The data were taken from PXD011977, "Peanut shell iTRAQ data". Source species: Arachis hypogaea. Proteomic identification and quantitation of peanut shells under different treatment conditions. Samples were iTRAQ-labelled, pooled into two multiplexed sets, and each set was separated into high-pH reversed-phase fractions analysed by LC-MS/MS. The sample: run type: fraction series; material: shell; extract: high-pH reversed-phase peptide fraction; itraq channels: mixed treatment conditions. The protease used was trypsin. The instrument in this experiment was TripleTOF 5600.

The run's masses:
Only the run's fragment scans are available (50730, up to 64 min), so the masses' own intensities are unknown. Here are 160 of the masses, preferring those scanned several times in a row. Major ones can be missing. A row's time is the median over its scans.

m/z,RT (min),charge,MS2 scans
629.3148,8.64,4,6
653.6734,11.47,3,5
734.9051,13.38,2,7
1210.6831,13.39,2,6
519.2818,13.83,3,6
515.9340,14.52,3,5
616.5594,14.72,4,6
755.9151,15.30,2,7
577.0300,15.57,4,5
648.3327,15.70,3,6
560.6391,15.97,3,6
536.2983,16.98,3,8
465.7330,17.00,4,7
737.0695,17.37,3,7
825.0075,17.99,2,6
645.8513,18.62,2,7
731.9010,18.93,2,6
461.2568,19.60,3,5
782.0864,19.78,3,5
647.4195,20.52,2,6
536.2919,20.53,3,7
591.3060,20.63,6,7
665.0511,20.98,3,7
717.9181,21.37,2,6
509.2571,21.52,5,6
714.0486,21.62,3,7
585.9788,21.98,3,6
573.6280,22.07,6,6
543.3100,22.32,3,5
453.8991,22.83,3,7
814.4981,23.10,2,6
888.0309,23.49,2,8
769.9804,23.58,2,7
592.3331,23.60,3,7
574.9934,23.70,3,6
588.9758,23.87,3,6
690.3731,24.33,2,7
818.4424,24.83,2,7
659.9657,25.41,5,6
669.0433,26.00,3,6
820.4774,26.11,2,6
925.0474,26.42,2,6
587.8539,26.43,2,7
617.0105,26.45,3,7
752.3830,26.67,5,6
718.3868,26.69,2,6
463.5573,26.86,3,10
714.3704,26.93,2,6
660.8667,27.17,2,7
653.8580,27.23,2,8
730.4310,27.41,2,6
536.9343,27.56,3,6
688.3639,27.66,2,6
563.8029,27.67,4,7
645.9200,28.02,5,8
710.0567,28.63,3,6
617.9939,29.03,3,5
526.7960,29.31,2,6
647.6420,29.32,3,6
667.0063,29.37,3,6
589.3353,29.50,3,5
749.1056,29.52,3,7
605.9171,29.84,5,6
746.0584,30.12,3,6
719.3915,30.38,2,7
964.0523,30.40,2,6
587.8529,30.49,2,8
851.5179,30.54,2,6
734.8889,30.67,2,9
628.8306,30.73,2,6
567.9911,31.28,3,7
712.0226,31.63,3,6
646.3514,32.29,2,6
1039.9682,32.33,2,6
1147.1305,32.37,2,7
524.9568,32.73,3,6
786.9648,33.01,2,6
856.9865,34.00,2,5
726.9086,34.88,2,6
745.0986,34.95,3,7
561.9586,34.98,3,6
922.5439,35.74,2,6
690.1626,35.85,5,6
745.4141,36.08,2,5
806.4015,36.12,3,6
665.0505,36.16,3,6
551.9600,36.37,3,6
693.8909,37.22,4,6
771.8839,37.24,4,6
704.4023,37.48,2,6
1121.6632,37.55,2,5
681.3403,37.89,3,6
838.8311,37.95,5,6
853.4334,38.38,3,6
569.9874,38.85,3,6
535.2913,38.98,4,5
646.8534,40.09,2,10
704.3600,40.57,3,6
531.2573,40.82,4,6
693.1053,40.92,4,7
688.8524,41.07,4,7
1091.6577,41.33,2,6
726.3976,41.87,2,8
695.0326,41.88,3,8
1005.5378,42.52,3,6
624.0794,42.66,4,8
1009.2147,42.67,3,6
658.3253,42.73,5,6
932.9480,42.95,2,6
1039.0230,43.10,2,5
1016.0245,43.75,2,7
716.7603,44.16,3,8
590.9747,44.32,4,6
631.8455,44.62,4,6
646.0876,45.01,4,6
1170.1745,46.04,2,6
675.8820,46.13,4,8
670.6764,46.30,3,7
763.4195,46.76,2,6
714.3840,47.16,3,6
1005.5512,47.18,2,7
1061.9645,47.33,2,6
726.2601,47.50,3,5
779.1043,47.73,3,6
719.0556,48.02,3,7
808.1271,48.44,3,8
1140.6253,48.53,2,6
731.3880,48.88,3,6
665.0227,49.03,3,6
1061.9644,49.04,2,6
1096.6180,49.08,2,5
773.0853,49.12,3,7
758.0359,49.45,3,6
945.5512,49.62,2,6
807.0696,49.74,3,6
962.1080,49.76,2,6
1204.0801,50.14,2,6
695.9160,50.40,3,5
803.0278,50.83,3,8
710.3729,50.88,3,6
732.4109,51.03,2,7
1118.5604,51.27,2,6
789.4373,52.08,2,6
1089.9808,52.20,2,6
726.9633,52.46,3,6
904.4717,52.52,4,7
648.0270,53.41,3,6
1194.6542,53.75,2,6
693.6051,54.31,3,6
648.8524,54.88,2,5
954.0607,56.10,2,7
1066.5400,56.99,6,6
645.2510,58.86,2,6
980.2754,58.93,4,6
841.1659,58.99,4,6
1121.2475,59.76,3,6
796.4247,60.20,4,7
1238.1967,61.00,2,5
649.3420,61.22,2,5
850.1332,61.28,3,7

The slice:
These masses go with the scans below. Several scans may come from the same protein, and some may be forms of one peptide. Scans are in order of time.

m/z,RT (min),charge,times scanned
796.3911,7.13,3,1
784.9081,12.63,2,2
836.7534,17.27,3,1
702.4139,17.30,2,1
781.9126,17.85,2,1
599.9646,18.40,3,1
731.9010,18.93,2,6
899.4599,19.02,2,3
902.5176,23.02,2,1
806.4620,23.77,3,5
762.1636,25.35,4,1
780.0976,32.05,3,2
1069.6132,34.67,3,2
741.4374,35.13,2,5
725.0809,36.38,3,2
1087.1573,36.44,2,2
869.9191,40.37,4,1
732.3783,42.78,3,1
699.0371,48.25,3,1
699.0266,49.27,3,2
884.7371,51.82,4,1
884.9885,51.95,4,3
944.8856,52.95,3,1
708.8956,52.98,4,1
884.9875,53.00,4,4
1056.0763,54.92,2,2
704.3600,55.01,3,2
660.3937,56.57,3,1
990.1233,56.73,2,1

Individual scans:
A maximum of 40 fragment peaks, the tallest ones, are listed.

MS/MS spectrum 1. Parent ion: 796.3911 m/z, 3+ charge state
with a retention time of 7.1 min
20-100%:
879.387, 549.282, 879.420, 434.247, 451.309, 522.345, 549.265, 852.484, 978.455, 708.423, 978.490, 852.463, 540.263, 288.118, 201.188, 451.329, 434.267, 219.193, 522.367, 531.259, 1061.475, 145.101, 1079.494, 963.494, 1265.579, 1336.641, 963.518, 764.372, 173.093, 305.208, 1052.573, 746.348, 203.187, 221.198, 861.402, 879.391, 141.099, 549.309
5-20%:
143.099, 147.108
Labelled peaks:
288.118	internal-TAD
434.247	b1
451.309	y1
522.345	y2
531.259	b2-H2O
549.282	b2
708.423	y4
746.348	b5-H2O
764.372	b5
852.463	y6
861.402	b6-H2O
879.391	b6
963.494	y7-NH3
978.455	b7
1079.494	b8
1265.579	b10
1336.641	b11
Proposed peptides:
* [iTRAQ8plex]-EN[Deamidated]GGTDVTADAAQGSGEAK[iTRAQ8plex] [near certain]
Protein: CHD3-type chromatin-remodeling factor PICKLE (Ahy_B10g104574, A0A444X676)

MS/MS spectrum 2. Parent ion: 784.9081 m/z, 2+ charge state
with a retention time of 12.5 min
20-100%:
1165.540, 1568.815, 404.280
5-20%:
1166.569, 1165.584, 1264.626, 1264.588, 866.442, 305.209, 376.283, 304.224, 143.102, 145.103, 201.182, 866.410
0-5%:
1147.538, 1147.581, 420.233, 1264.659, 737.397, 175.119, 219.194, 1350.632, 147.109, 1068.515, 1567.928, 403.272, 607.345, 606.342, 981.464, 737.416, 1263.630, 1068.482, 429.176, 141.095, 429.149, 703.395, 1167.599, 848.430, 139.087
Labelled peaks:
175.119	y1
376.283	a1
404.280	b1
703.395	b4
737.397	y6
848.430	y7-H2O
866.442	y7
981.464	y8
1068.482	y9
1147.538	y10-H2O
1165.540	y10
1568.815	prec
Proposed peptides:
* [iTRAQ8plex]-VPSDEYVNVSR [near certain]
Protein: OCEL domain-containing protein (Ahy_A09g046317, A0A445BPG3)

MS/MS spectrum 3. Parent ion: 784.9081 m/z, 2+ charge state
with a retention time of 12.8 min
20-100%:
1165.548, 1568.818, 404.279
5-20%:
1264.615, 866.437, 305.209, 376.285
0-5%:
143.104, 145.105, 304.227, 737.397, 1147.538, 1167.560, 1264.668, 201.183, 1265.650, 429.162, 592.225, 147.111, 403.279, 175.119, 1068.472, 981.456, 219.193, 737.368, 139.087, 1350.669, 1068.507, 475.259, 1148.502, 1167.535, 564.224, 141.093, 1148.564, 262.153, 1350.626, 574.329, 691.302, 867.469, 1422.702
The same precursor as scan 2 and at about the same time. Shared peaks include scan 2's b1, y1, y6, y7, y8 and y10.
Labelled peaks:
175.119	y1
262.153	y2
376.285	a1
404.279	b1
429.162	internal-PSDE
475.259	y4
574.329	y5
592.225	internal-PSDEY
737.397	y6
866.437	y7
981.456	y8
1068.507	y9
1147.538	y10-H2O
1148.502	y10-NH3
1165.548	y10
1568.818	prec
Proposed peptides:
* [iTRAQ8plex]-VPSDEYVNVSR [near certain]
Protein: OCEL domain-containing protein (Ahy_A09g046317, A0A445BPG3)

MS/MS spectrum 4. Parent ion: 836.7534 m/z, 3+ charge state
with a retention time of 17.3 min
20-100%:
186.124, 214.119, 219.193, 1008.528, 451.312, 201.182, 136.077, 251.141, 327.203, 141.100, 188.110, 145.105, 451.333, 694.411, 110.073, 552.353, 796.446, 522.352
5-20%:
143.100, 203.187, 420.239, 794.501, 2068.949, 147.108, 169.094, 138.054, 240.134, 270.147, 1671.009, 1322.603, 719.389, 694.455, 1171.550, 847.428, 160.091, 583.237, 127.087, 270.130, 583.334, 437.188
Labelled peaks:
110.073	immonium H
136.077	immonium Y
186.124	a2
214.119	b2
327.203	b3
583.334	y5
796.446	y7
1008.528	y9
2068.949	y18
Proposed peptides:
* NVIIWGNHSSTQYPDVNHATVR [very likely]
Protein: malate dehydrogenase (Ahy_B09g097821, A0A444XPX7)

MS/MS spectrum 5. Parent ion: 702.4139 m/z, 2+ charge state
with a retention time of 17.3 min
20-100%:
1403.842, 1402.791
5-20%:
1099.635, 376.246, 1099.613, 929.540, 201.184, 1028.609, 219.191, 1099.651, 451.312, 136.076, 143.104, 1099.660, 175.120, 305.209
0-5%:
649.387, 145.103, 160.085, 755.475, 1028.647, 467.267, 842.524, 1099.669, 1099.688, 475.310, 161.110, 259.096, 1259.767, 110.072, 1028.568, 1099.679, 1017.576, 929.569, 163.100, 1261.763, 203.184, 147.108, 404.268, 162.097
Labelled peaks:
175.120	y1
376.246	b1
475.310	b2
649.387	b4
755.475	y7
842.524	y8
929.540	y9
1017.576	b8
1028.609	y10
1403.842	prec
Proposed peptides:
* [iTRAQ8plex]-AVSSPTGILVR [near certain]
Protein: red chlorophyll catabolite reductase (Ahy_B07g088838, A0A444YFJ2)

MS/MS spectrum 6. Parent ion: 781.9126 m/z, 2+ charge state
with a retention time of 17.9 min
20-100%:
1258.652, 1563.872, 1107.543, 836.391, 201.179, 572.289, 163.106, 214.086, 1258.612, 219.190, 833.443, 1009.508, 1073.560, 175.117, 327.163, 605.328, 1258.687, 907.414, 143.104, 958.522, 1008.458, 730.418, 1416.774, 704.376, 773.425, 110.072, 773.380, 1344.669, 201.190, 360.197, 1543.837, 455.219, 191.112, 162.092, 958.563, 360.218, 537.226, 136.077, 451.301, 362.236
Labelled peaks:
175.117	y1
362.236	b1
605.328	b3
704.376	b4
730.418	y6
773.425	prec-NH3 2+
833.443	b5
958.522	y8
1073.560	y9
Proposed peptides:
* [iTRAQ8plex]-GQDVEQSILNR [near certain]
Protein: dynamin GTPase (Ahy_B08g089687, A0A444XYL5)

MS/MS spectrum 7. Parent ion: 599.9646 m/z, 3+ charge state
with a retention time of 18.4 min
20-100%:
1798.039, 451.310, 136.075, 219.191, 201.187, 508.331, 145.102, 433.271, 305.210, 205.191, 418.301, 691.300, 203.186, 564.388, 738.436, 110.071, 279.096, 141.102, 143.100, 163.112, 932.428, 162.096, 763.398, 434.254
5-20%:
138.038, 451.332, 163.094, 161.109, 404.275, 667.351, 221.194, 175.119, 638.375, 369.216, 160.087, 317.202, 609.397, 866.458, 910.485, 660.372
Labelled peaks:
136.075	immonium Y
175.119	y1
305.210	cleaved tag
433.271	b1
691.300	y5
866.458	b5
932.428	y7
Proposed peptides:
* [iTRAQ8plex]-QYAAQLQQMC[Carbamidomethyl]PR [very likely]
Protein: Peroxidase (Ahy_A01g003432, A0A445ETI3)

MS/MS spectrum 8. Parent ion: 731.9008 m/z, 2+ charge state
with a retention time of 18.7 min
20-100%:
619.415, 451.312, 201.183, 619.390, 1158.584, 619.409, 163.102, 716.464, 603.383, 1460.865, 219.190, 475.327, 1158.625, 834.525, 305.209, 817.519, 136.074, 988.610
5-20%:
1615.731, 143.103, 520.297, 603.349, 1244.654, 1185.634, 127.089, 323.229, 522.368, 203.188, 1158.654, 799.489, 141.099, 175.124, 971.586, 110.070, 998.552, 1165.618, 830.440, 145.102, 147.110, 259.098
Labelled peaks:
520.297	b2
830.440	y7
Proposed peptides:
* [iTRAQ8plex]-SQIVQDELAR [toss-up]
Protein: dynamin GTPase (Ahy_B08g089687, A0A444XYL5), if the peptide is right

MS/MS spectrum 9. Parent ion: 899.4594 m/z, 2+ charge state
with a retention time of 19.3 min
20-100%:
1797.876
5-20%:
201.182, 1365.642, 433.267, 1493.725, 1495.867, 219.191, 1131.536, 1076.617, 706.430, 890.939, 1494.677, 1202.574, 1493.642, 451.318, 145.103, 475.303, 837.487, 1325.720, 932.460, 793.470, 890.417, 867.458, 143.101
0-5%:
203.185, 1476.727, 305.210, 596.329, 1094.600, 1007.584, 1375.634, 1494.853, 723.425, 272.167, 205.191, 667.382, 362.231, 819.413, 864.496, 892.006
Labelled peaks:
272.167	y2
305.210	cleaved tag
433.267	b1
596.329	b2
667.382	b3
890.939	prec-NH3 2+
932.460	y7
1131.536	y9
1202.574	y10
1365.642	y11
Proposed peptides:
* [iTRAQ8plex]-QYAAQLQQMC[Carbamidomethyl]PR [very likely]
Protein: Peroxidase (Ahy_A01g003432, A0A445ETI3)

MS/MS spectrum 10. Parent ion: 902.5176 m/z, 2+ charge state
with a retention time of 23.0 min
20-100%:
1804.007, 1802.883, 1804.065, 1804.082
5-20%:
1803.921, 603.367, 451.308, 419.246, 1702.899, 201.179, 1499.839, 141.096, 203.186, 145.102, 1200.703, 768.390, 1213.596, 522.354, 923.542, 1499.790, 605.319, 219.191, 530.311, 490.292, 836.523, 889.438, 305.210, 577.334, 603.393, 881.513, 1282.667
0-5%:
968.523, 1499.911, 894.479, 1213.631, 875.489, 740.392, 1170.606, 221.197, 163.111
Labelled peaks:
305.210	cleaved tag
522.354	y2
577.334	a2
740.392	a3
768.390	b3
836.523	y5
923.542	y6
968.523	b5
1282.667	b8
1804.007	prec
Proposed peptides:
* [iTRAQ8plex]-NWYLSSNIAK[iTRAQ8plex] [very likely]
Protein: Uncharacterized protein (Ahy_A07g033568, A0A445C9V3)

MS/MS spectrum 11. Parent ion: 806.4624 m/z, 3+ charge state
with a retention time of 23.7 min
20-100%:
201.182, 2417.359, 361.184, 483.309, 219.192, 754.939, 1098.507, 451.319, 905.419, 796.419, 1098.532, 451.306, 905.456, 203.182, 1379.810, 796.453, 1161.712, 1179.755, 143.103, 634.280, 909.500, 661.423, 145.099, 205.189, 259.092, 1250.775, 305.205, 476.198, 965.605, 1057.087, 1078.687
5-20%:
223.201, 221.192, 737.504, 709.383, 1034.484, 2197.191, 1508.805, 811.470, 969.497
Labelled peaks:
451.319	y1
483.309	b3 2+
709.383	y3
737.504	b1
754.939	b8 2+
796.419	y4
811.470	b9 2+
909.500	y5
965.605	b3
1078.687	b4
1161.712	b5-H2O
1179.755	b5
1250.775	b6
1379.810	b7
2417.359	prec
Proposed peptides:
* [iTRAQ8plex]-K[iTRAQ8plex]LDLTAEELSEEK[iTRAQ8plex] [near certain]
Protein: malate dehydrogenase (Ahy_B09g097821, A0A444XPX7)

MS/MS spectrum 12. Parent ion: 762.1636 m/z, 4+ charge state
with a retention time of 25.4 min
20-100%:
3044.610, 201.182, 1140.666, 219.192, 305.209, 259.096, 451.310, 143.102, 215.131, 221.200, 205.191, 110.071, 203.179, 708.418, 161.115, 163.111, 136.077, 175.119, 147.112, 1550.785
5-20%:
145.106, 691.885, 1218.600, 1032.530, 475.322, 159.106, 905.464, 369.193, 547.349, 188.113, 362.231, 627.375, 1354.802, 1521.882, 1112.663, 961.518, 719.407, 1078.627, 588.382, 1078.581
Labelled peaks:
175.119	y1
627.375	b6 2+
1078.627	y6
1112.663	a5
1140.666	b5
1550.785	y10
Proposed peptides:
* [iTRAQ8plex]-K[iTRAQ8plex]GMSQLELEDEVQDDLK[iTRAQ8plex]R [very likely]
Protein: Coatomer subunit beta (Ahy_B09g094594, A0A444XBN7)

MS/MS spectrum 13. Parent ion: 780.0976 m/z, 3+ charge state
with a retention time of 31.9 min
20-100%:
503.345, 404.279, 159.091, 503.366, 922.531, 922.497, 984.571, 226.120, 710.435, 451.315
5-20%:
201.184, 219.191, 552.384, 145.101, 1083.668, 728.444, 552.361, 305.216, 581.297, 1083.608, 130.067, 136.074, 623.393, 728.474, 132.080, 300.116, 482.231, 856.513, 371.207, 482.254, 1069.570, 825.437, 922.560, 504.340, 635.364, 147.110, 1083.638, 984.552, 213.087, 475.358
Labelled peaks:
159.091	immonium W
213.087	internal-PD
300.116	internal-PDS
404.279	b1
451.315	y1
475.358	a2
482.231	internal-PQAGQ
503.345	b2
552.361	y2
581.297	internal-PQAGQV
623.393	y3
710.435	y4
856.513	b6
922.497	y6
984.571	b7
1069.570	y7
1083.638	b8
Proposed peptides:
* [iTRAQ8plex]-VVPQAGQVWFPDSATK[iTRAQ8plex] [near certain]
Protein: Uncharacterized protein (Ahy_A07g033568, A0A445C9V3)

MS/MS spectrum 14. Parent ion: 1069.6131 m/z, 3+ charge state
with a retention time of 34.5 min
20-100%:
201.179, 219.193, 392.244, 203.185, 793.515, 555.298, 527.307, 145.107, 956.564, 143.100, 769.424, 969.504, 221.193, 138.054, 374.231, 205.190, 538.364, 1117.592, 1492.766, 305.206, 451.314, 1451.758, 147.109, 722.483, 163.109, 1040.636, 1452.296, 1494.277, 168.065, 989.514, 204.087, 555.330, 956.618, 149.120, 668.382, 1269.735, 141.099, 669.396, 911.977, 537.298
Labelled peaks:
392.244	b1
451.314	y1
527.307	a2
537.298	b2-H2O
555.298	b2
668.382	b3
722.483	y4
769.424	b4
793.515	y5
911.977	b11 2+
956.564	y6
969.504	b12 2+
989.514	b6
1117.592	b7
Proposed peptides:
* [iTRAQ8plex]-SYITGYQASK[iTRAQ8plex]DDLTVYAALSK[iTRAQ8plex] [near certain]
Protein: OCEL domain-containing protein (Ahy_A09g046317, A0A445BPG3)

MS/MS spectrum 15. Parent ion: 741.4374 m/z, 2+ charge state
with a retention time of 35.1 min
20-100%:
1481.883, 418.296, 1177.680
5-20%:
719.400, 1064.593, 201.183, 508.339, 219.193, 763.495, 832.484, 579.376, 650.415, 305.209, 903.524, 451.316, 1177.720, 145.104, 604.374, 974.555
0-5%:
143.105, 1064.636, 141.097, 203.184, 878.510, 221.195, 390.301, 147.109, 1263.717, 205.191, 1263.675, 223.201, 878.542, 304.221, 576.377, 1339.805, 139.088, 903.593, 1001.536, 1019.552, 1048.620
Labelled peaks:
305.209	cleaved tag
390.301	a1
418.296	b1
451.316	y1
508.339	y2
576.377	a2
579.376	y3
604.374	b2
650.415	y4
719.400	b3
763.495	y5
832.484	b4
878.510	y6
903.524	b5
974.555	b6
1064.593	y7
1481.883	prec
Proposed peptides:
* [iTRAQ8plex]-LWDLAAGK[iTRAQ8plex] [near certain]
Protein: Uncharacterized protein (Ahy_B05g075272, A0A444Z0X7)

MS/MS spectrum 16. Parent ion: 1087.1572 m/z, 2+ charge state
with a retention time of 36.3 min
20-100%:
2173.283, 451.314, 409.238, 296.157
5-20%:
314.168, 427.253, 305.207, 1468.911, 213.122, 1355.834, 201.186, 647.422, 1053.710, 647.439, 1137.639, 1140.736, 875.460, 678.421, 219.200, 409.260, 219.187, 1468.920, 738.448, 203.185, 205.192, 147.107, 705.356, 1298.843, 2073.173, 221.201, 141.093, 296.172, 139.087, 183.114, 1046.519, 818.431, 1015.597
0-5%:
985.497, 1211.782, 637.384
Labelled peaks:
213.122	b2
296.157	b3-H2O
314.168	b3
409.238	b4-H2O
427.253	b4
451.314	y1
678.421	y8 2+
818.431	b7
1053.710	y4
1140.736	y5
1211.782	y6
1355.834	y8
1468.920	y9
Proposed peptides:
* [Acetyl]-AVTLYDLGSASGLK[iTRAQ8plex]K[iTRAQ8plex] [near certain]
Protein: OCEL domain-containing protein (Ahy_A09g046317, A0A445BPG3)

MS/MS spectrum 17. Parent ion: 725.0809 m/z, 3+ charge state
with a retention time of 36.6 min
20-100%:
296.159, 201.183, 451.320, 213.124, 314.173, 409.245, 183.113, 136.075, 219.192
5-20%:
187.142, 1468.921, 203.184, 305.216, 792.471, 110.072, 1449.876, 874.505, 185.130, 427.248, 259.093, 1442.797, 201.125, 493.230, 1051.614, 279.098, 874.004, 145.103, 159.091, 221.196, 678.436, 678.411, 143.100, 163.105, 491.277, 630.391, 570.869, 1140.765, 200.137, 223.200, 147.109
The same neutral mass as scan 16, in a different charge state and at about the same time. Shared peaks include that scan's b2, b3, b4, y1, y8 2+ and y9.
Labelled peaks:
136.075	immonium Y
183.113	internal-VT-H2O
185.130	a2
201.125	internal-VT
213.124	b2
279.098	internal-YD
296.159	b3-H2O
314.173	b3
409.245	b4-H2O
427.248	b4
451.320	y1
493.230	internal-TLYD
678.436	y8 2+
792.471	y10 2+
874.004	y11 2+
874.505	y11 2+ iso1
1140.765	y5
1468.921	y9
Proposed peptides:
* [Acetyl]-AVTLYDLGSASGLK[iTRAQ8plex]K[iTRAQ8plex] [near certain]
Protein: OCEL domain-containing protein (Ahy_A09g046317, A0A445BPG3)

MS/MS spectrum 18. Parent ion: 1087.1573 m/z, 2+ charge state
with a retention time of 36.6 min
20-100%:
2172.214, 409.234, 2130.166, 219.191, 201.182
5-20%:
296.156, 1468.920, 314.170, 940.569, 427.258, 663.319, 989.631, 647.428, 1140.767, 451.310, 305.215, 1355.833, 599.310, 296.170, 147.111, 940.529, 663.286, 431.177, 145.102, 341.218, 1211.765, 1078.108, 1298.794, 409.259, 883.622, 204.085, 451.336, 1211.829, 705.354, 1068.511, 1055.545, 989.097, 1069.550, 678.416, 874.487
The same precursor as scan 16 and at about the same time. Recurring here: scan 16's b3, b4, y1, y8, y8 2+ and y9.
Labelled peaks:
296.156	b3-H2O
314.170	b3
427.258	b4
451.310	y1
678.416	y8 2+
705.354	b6
883.622	y2
1140.767	y5
1355.833	y8
1468.920	y9
Proposed peptides:
* [Acetyl]-AVTLYDLGSASGLK[iTRAQ8plex]K[iTRAQ8plex] [near certain]
Protein: OCEL domain-containing protein (Ahy_A09g046317, A0A445BPG3)

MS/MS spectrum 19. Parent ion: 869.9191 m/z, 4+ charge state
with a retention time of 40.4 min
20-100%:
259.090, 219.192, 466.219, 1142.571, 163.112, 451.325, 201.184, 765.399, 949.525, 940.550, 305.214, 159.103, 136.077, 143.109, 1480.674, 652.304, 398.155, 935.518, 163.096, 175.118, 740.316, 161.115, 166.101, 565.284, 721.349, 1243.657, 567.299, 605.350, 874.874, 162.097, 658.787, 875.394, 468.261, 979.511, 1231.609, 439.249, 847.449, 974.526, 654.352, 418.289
Labelled peaks:
136.077	immonium Y
175.118	y1
565.284	y5
652.304	y6
658.787	b9 2+
740.316	b10 2+
765.399	y7
874.874	b13 2+
979.511	y9
1142.571	y10
1243.657	y11
Proposed peptides:
* [iTRAQ8plex]-YHSHDGEEGYPGDITVTATYTLISGTTMR [very likely]
Protein: Aldose 1-epimerase (Ahy_A05g022821, A0A445D1Z9)

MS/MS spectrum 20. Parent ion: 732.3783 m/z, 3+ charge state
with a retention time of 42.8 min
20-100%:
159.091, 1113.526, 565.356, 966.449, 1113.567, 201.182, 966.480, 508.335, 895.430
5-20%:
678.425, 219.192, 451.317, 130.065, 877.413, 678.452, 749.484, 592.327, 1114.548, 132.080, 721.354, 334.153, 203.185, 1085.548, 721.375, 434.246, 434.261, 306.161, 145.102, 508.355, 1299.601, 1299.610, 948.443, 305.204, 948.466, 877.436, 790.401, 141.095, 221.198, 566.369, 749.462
Labelled peaks:
159.091	immonium W
306.161	internal-FW-CO
334.153	internal-FW
434.261	b1
451.317	y1
508.335	y2
565.356	y3
592.327	b3
678.452	y4
721.375	b4
749.484	y5
790.401	b5-H2O
877.413	b6-H2O
895.430	b6
948.466	b7-H2O
966.480	b7
1085.548	a8
1113.526	b8
1299.610	b9
Proposed peptides:
* [iTRAQ8plex]-EGTESSAFWFALGGK[iTRAQ8plex] [near certain]
Protein: HP domain-containing protein (Ahy_A06g026783, A0A445CLM5)

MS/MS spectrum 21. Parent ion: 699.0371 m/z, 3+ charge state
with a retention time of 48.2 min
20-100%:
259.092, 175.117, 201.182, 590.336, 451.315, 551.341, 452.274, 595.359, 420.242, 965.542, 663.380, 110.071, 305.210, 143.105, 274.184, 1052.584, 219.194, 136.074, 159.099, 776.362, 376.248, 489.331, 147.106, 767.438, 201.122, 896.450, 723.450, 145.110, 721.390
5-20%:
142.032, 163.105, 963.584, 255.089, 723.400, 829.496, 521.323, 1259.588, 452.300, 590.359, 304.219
Labelled peaks:
110.071	immonium H
175.117	y1
305.210	cleaved tag
452.274	b1
521.323	y4-NH3
551.341	b2
595.359	y5
896.450	b5
965.542	y8
1052.584	y9
1259.588	b8
Proposed peptides:
* [iTRAQ8plex]-FVSEEFSELQGHLLR [near certain]
Protein: Phospholipase D (Ahy_Scaffold1g107167, A0A444WUT3)

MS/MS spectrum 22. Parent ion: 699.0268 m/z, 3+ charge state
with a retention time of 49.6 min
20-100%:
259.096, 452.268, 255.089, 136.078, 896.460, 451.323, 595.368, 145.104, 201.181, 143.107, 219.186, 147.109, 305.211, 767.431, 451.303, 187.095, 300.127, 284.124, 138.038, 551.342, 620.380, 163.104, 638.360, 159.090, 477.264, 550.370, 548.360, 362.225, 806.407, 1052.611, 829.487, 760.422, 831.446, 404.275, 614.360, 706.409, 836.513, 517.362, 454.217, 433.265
Same precursor as scan 21. The peaks in common include that scan's b2, b5 and y5.
Labelled peaks:
305.211	cleaved tag
551.342	b2
595.368	y5
620.380	b3-H2O
706.409	y6-NH3
767.431	b4
836.513	y7
896.460	b5
Proposed peptides:
* [iTRAQ8plex]-FVSEEFSELQGHLLR [very likely]
Protein: Phospholipase D (Ahy_Scaffold1g107167, A0A444WUT3)

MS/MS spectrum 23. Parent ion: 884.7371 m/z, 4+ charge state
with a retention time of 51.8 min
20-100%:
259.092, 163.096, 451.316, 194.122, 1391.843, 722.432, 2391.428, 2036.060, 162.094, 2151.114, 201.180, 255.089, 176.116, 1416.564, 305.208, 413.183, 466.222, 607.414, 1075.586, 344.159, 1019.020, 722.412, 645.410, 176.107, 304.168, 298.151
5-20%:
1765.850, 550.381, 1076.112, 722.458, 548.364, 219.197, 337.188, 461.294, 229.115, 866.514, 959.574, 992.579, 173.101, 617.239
Labelled peaks:
451.316	y1
461.294	b2
550.381	y2
607.414	y3
1075.586	b17 2+
Proposed peptides:
* [iTRAQ8plex]-GVM[Oxidation]LGPDQPVILHMLDIPPAAESLNGVK[iTRAQ8plex] [toss-up]
* [iTRAQ8plex]-GVMLGPDQPVILHM[Oxidation]LDIPPAAESLNGVK[iTRAQ8plex] [long shot]
The site of the modification is ambiguous.
Protein: a variant or close relative of malate dehydrogenase (Ahy_B09g097821, A0A444XPX7), if the peptide is right

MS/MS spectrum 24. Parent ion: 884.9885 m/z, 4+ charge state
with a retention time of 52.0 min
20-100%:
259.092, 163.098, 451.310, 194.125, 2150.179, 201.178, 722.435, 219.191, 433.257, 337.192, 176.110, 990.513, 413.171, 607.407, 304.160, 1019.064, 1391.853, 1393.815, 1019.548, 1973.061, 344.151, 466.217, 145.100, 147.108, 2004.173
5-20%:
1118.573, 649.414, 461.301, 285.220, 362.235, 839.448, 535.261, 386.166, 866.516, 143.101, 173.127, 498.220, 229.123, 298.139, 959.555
Labelled peaks:
362.235	b1
451.310	y1
461.301	b2
607.407	y3
722.435	y4
990.513	b7
1019.064	b16 2+
1118.573	b8
2150.179	b17
Proposed peptides:
* [iTRAQ8plex]-GVM[Oxidation]LGPDQPVILHMLDIPPAAESLN[Deamidated]GVK[iTRAQ8plex] [very likely]
Protein: a variant or close relative of malate dehydrogenase (Ahy_B09g097821, A0A444XPX7)

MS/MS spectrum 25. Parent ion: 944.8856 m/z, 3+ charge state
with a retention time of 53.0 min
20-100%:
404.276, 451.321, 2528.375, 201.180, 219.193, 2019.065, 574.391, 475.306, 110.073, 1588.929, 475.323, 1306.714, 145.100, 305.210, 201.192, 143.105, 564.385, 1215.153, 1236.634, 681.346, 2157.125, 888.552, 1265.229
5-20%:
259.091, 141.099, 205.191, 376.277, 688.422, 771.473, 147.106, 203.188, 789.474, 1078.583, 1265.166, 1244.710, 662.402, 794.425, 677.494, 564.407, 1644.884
Labelled peaks:
110.073	immonium H
404.276	b1
451.321	y1
475.323	b2
564.407	y2
574.391	b3
677.494	y3
688.422	b4
771.473	b5-H2O
789.474	b5
888.552	b6
1078.583	b16 2+
1215.153	y18 2+
1244.710	b9
1588.929	y10
1644.884	b12
2019.065	b15
Proposed peptides:
* [iTRAQ8plex]-VAVNTVIQDERDFLNHIIK[iTRAQ8plex] [near certain]
Protein: Coatomer subunit beta (Ahy_B09g094594, A0A444XBN7)

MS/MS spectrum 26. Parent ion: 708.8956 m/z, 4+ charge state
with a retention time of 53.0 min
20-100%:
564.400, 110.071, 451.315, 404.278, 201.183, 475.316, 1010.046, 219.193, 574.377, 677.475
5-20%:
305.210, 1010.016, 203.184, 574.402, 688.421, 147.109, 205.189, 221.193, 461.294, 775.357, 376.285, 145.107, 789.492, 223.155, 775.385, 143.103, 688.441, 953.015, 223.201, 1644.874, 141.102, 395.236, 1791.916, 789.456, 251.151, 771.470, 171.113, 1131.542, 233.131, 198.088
Same neutral mass as scan 25, in a different charge state and at about the same time. The peaks in common include that scan's b1, b2, b3, b4, b5, b12, y1 and y2.
Labelled peaks:
110.071	immonium H
171.113	internal-AV
223.155	internal-HI-CO
251.151	internal-HI
305.210	cleaved tag
376.285	a1
404.278	b1
451.315	y1
475.316	b2
564.400	y2
574.377	b3
677.475	y3
688.421	b4
771.470	b5-H2O
789.456	b5
953.015	b14 2+
1010.046	b15 2+
1644.874	b12
1791.916	b13
Proposed peptides:
* [iTRAQ8plex]-VAVNTVIQDERDFLNHIIK[iTRAQ8plex] [near certain]
Protein: Coatomer subunit beta (Ahy_B09g094594, A0A444XBN7)

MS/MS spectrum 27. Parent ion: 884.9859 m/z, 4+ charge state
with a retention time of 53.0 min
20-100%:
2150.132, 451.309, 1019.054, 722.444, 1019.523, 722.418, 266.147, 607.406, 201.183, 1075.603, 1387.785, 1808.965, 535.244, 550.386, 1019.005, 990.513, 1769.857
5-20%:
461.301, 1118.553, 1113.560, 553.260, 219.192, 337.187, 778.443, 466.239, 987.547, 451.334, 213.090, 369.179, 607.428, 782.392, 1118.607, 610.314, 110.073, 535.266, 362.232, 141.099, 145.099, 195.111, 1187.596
Same precursor as scan 24. The peaks in common include scan 24's b1, b2, b7, b16 2+, y3 and y4.
Labelled peaks:
110.073	immonium H
195.111	internal-PP
337.187	internal-PPAA
362.232	b1
369.179	internal-PAAE
461.301	b2
550.386	y2
553.260	internal-PPAAES
607.406	y3
722.444	y4
778.443	b5
990.513	b7
1019.054	b16 2+
1075.603	b17 2+
1387.785	y11
1808.965	b14
2150.132	b17
Proposed peptides:
* [iTRAQ8plex]-GVM[Oxidation]LGPDQPVILHMLDIPPAAESLN[Deamidated]GVK[iTRAQ8plex] [very likely]
Protein: a variant or close relative of malate dehydrogenase (Ahy_B09g097821, A0A444XPX7)

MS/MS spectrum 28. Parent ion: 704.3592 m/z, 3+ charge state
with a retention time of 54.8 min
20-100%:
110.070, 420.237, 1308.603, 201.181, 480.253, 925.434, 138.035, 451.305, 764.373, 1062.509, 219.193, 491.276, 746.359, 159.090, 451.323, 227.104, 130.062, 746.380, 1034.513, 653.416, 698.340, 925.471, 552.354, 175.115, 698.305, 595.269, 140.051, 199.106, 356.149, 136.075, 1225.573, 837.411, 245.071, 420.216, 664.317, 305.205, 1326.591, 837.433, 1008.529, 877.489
Labelled peaks:
159.090	immonium W
480.253	y4
491.276	b2
746.380	b4-H2O
764.373	b4
837.411	y7
877.489	b5
Proposed peptides:
* [iTRAQ8plex]-GEWSIVQGLEIDAFSR [very likely]
Protein: a variant or close relative of malate dehydrogenase (Ahy_B09g097821, A0A444XPX7)

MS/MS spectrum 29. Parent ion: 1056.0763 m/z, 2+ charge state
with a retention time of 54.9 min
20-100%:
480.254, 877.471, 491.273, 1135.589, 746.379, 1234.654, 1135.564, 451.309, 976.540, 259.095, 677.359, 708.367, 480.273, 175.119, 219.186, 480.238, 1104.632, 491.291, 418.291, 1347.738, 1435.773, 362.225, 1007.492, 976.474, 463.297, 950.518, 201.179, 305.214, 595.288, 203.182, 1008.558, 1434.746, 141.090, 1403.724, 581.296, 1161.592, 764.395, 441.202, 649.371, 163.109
The same neutral mass as scan 28, at another charge and at about the same time. Shared peaks include that scan's b2, b5 and y4.
Labelled peaks:
175.119	y1
305.214	cleaved tag
480.254	y4
491.273	b2
595.288	y5
649.371	a3
677.359	b3
708.367	y6
746.379	b4-H2O
764.395	b4
877.471	b5
976.540	b6
1135.564	y10
1234.654	y11
1347.738	y12
1403.724	b10
1434.746	y13
Proposed peptides:
* [iTRAQ8plex]-GEWSIVQGLEIDAFSR [near certain]
Protein: a variant or close relative of malate dehydrogenase (Ahy_B09g097821, A0A444XPX7)

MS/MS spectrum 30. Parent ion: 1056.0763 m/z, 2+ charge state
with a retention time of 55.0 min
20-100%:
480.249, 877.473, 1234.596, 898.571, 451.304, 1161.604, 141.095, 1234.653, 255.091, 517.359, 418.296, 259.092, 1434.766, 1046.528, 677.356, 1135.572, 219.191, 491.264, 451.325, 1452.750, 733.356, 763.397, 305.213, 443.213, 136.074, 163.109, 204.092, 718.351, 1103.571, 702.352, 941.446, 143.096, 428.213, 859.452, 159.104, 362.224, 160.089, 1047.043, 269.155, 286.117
Same precursor as scan 29 and at about the same time. Shared peaks include that scan's b3, b5, y4, y10, y11 and y13.
Labelled peaks:
305.213	cleaved tag
428.213	internal-QGLE
480.249	y4
677.356	b3
859.452	b5-H2O
877.473	b5
1047.043	prec-H2O 2+
1135.572	y10
1161.604	b8
1234.653	y11
1434.766	y13
Proposed peptides:
* [iTRAQ8plex]-GEWSIVQGLEIDAFSR [very likely]
Protein: a variant or close relative of malate dehydrogenase (Ahy_B09g097821, A0A444XPX7)

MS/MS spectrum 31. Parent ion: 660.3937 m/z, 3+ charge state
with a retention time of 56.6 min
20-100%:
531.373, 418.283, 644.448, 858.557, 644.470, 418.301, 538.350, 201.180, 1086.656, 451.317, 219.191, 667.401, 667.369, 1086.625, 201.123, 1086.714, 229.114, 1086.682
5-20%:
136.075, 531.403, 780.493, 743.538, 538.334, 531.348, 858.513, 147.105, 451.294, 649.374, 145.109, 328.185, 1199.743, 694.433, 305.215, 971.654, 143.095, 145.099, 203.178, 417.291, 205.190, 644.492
Labelled peaks:
305.215	cleaved tag
418.301	b1
451.317	y1
531.373	b2
538.350	y2
644.470	b3
649.374	y3-H2O
667.401	y3
743.538	b4
780.493	y4
858.557	b5
971.654	b6
1086.682	b7
1199.743	b8
Proposed peptides:
* [iTRAQ8plex]-LLLVDIDLLESK[iTRAQ8plex] [near certain]
Protein: PCI domain-containing protein (Ahy_A10g048042, A0A445B439)

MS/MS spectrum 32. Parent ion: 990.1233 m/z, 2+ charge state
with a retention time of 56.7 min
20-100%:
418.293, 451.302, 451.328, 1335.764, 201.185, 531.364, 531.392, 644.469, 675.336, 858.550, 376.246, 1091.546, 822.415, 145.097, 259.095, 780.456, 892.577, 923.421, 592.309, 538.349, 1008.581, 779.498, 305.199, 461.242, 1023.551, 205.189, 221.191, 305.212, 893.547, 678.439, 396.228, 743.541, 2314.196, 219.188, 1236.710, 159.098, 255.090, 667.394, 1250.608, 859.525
The same neutral mass as scan 31, at another charge and at about the same time. The peaks in common include scan 31's b1, b3, b4, b5, y2 and y3.
Labelled peaks:
305.212	cleaved tag
418.293	b1
538.349	y2
644.469	b3
667.394	y3
743.541	b4
858.550	b5
893.547	y5
1008.581	y6
1236.710	y8
1335.764	y9
Proposed peptides:
* [iTRAQ8plex]-LLLVDIDLLESK[iTRAQ8plex] [near certain]
Protein: PCI domain-containing protein (Ahy_A10g048042, A0A445B439)

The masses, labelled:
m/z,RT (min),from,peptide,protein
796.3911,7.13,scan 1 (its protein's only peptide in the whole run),[iTRAQ8plex]-EN[Deamidated]GGTDVTADAAQGSGEAK[iTRAQ8plex],CHD3-type chromatin-remodeling factor PICKLE (A0A444X676) (rests on one peptide)
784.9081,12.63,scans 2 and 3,[iTRAQ8plex]-VPSDEYVNVSR,OCEL domain-containing protein (A0A445BPG3)
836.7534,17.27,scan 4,NVIIWGNHSSTQYPDVNHATVR,malate dehydrogenase (A0A444XPX7)
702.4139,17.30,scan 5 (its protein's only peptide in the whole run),[iTRAQ8plex]-AVSSPTGILVR,red chlorophyll catabolite reductase (A0A444YFJ2) (rests on one peptide)
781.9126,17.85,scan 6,[iTRAQ8plex]-GQDVEQSILNR,dynamin GTPase (A0A444XYL5)
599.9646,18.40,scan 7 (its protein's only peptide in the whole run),[iTRAQ8plex]-QYAAQLQQMC[Carbamidomethyl]PR,Peroxidase (A0A445ETI3) (rests on one peptide)
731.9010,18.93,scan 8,[iTRAQ8plex]-SQIVQDELAR (uncertain),"dynamin GTPase (A0A444XYL5), if the peptide is right"
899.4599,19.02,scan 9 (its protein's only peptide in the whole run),[iTRAQ8plex]-QYAAQLQQMC[Carbamidomethyl]PR,Peroxidase (A0A445ETI3) (rests on one peptide)
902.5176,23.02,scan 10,[iTRAQ8plex]-NWYLSSNIAK[iTRAQ8plex],Uncharacterized protein (A0A445C9V3)
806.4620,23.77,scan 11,[iTRAQ8plex]-K[iTRAQ8plex]LDLTAEELSEEK[iTRAQ8plex],malate dehydrogenase (A0A444XPX7)
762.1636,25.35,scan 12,[iTRAQ8plex]-K[iTRAQ8plex]GMSQLELEDEVQDDLK[iTRAQ8plex]R,Coatomer subunit beta (A0A444XBN7)
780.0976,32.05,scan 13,[iTRAQ8plex]-VVPQAGQVWFPDSATK[iTRAQ8plex],Uncharacterized protein (A0A445C9V3)
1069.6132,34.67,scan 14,[iTRAQ8plex]-SYITGYQASK[iTRAQ8plex]DDLTVYAALSK[iTRAQ8plex],OCEL domain-containing protein (A0A445BPG3)
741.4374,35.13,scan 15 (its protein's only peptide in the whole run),[iTRAQ8plex]-LWDLAAGK[iTRAQ8plex],Uncharacterized protein (A0A444Z0X7) (rests on one peptide)
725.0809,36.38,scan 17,[Acetyl]-AVTLYDLGSASGLK[iTRAQ8plex]K[iTRAQ8plex],OCEL domain-containing protein (A0A445BPG3)
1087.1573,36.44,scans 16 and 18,[Acetyl]-AVTLYDLGSASGLK[iTRAQ8plex]K[iTRAQ8plex],OCEL domain-containing protein (A0A445BPG3)
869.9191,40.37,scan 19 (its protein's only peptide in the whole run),[iTRAQ8plex]-YHSHDGEEGYPGDITVTATYTLISGTTMR,Aldose 1-epimerase (A0A445D1Z9) (rests on one peptide)
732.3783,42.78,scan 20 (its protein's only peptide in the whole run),[iTRAQ8plex]-EGTESSAFWFALGGK[iTRAQ8plex],HP domain-containing protein (A0A445CLM5) (rests on one peptide)
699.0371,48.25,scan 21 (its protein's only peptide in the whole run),[iTRAQ8plex]-FVSEEFSELQGHLLR,Phospholipase D (A0A444WUT3) (rests on one peptide)
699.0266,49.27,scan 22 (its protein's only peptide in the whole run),[iTRAQ8plex]-FVSEEFSELQGHLLR,Phospholipase D (A0A444WUT3) (rests on one peptide)
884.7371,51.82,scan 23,[iTRAQ8plex]-GVM[Oxidation]LGPDQPVILHMLDIPPAAESLNGVK[iTRAQ8plex] (only a guess),"a variant or close relative of malate dehydrogenase (A0A444XPX7), if the peptide is right"
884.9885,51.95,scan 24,[iTRAQ8plex]-GVM[Oxidation]LGPDQPVILHMLDIPPAAESLN[Deamidated]GVK[iTRAQ8plex],a variant or close relative of malate dehydrogenase (A0A444XPX7)
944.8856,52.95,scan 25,[iTRAQ8plex]-VAVNTVIQDERDFLNHIIK[iTRAQ8plex],Coatomer subunit beta (A0A444XBN7)
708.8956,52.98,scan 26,[iTRAQ8plex]-VAVNTVIQDERDFLNHIIK[iTRAQ8plex],Coatomer subunit beta (A0A444XBN7)
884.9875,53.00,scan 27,[iTRAQ8plex]-GVM[Oxidation]LGPDQPVILHMLDIPPAAESLN[Deamidated]GVK[iTRAQ8plex],a variant or close relative of malate dehydrogenase (A0A444XPX7)
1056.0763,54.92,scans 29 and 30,[iTRAQ8plex]-GEWSIVQGLEIDAFSR,a variant or close relative of malate dehydrogenase (A0A444XPX7)
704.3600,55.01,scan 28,[iTRAQ8plex]-GEWSIVQGLEIDAFSR,a variant or close relative of malate dehydrogenase (A0A444XPX7)
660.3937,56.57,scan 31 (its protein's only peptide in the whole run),[iTRAQ8plex]-LLLVDIDLLESK[iTRAQ8plex],PCI domain-containing protein (A0A445B439) (rests on one peptide)
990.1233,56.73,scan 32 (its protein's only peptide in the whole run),[iTRAQ8plex]-LLLVDIDLLESK[iTRAQ8plex],PCI domain-containing protein (A0A445B439) (rests on one peptide)

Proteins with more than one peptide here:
- Scans 2, 3, 14, 16, 17 and 18: 3 peptides of OCEL domain-containing protein (Ahy_A09g046317, A0A445BPG3). These scans cover residues 1949-1963 and 1972-2003 of its 2172 residues.
- Scans 4, 11, 24, 27, 28, 29 and 30: 4 peptides of malate dehydrogenase (Ahy_B09g097821, A0A444XPX7) or of its close relatives. Scan 23 may belong here too.
- Scans 10 and 13: 2 peptides of Uncharacterized protein (Ahy_A07g033568, A0A445C9V3). These scans cover residues 1932-1947 and 2175-2184 of its 2263 residues.
- Scans 12, 25 and 26: 2 peptides of Coatomer subunit beta (Ahy_B09g094594, A0A444XBN7). These scans cover residues 684-701 and 881-899 of its 976 residues.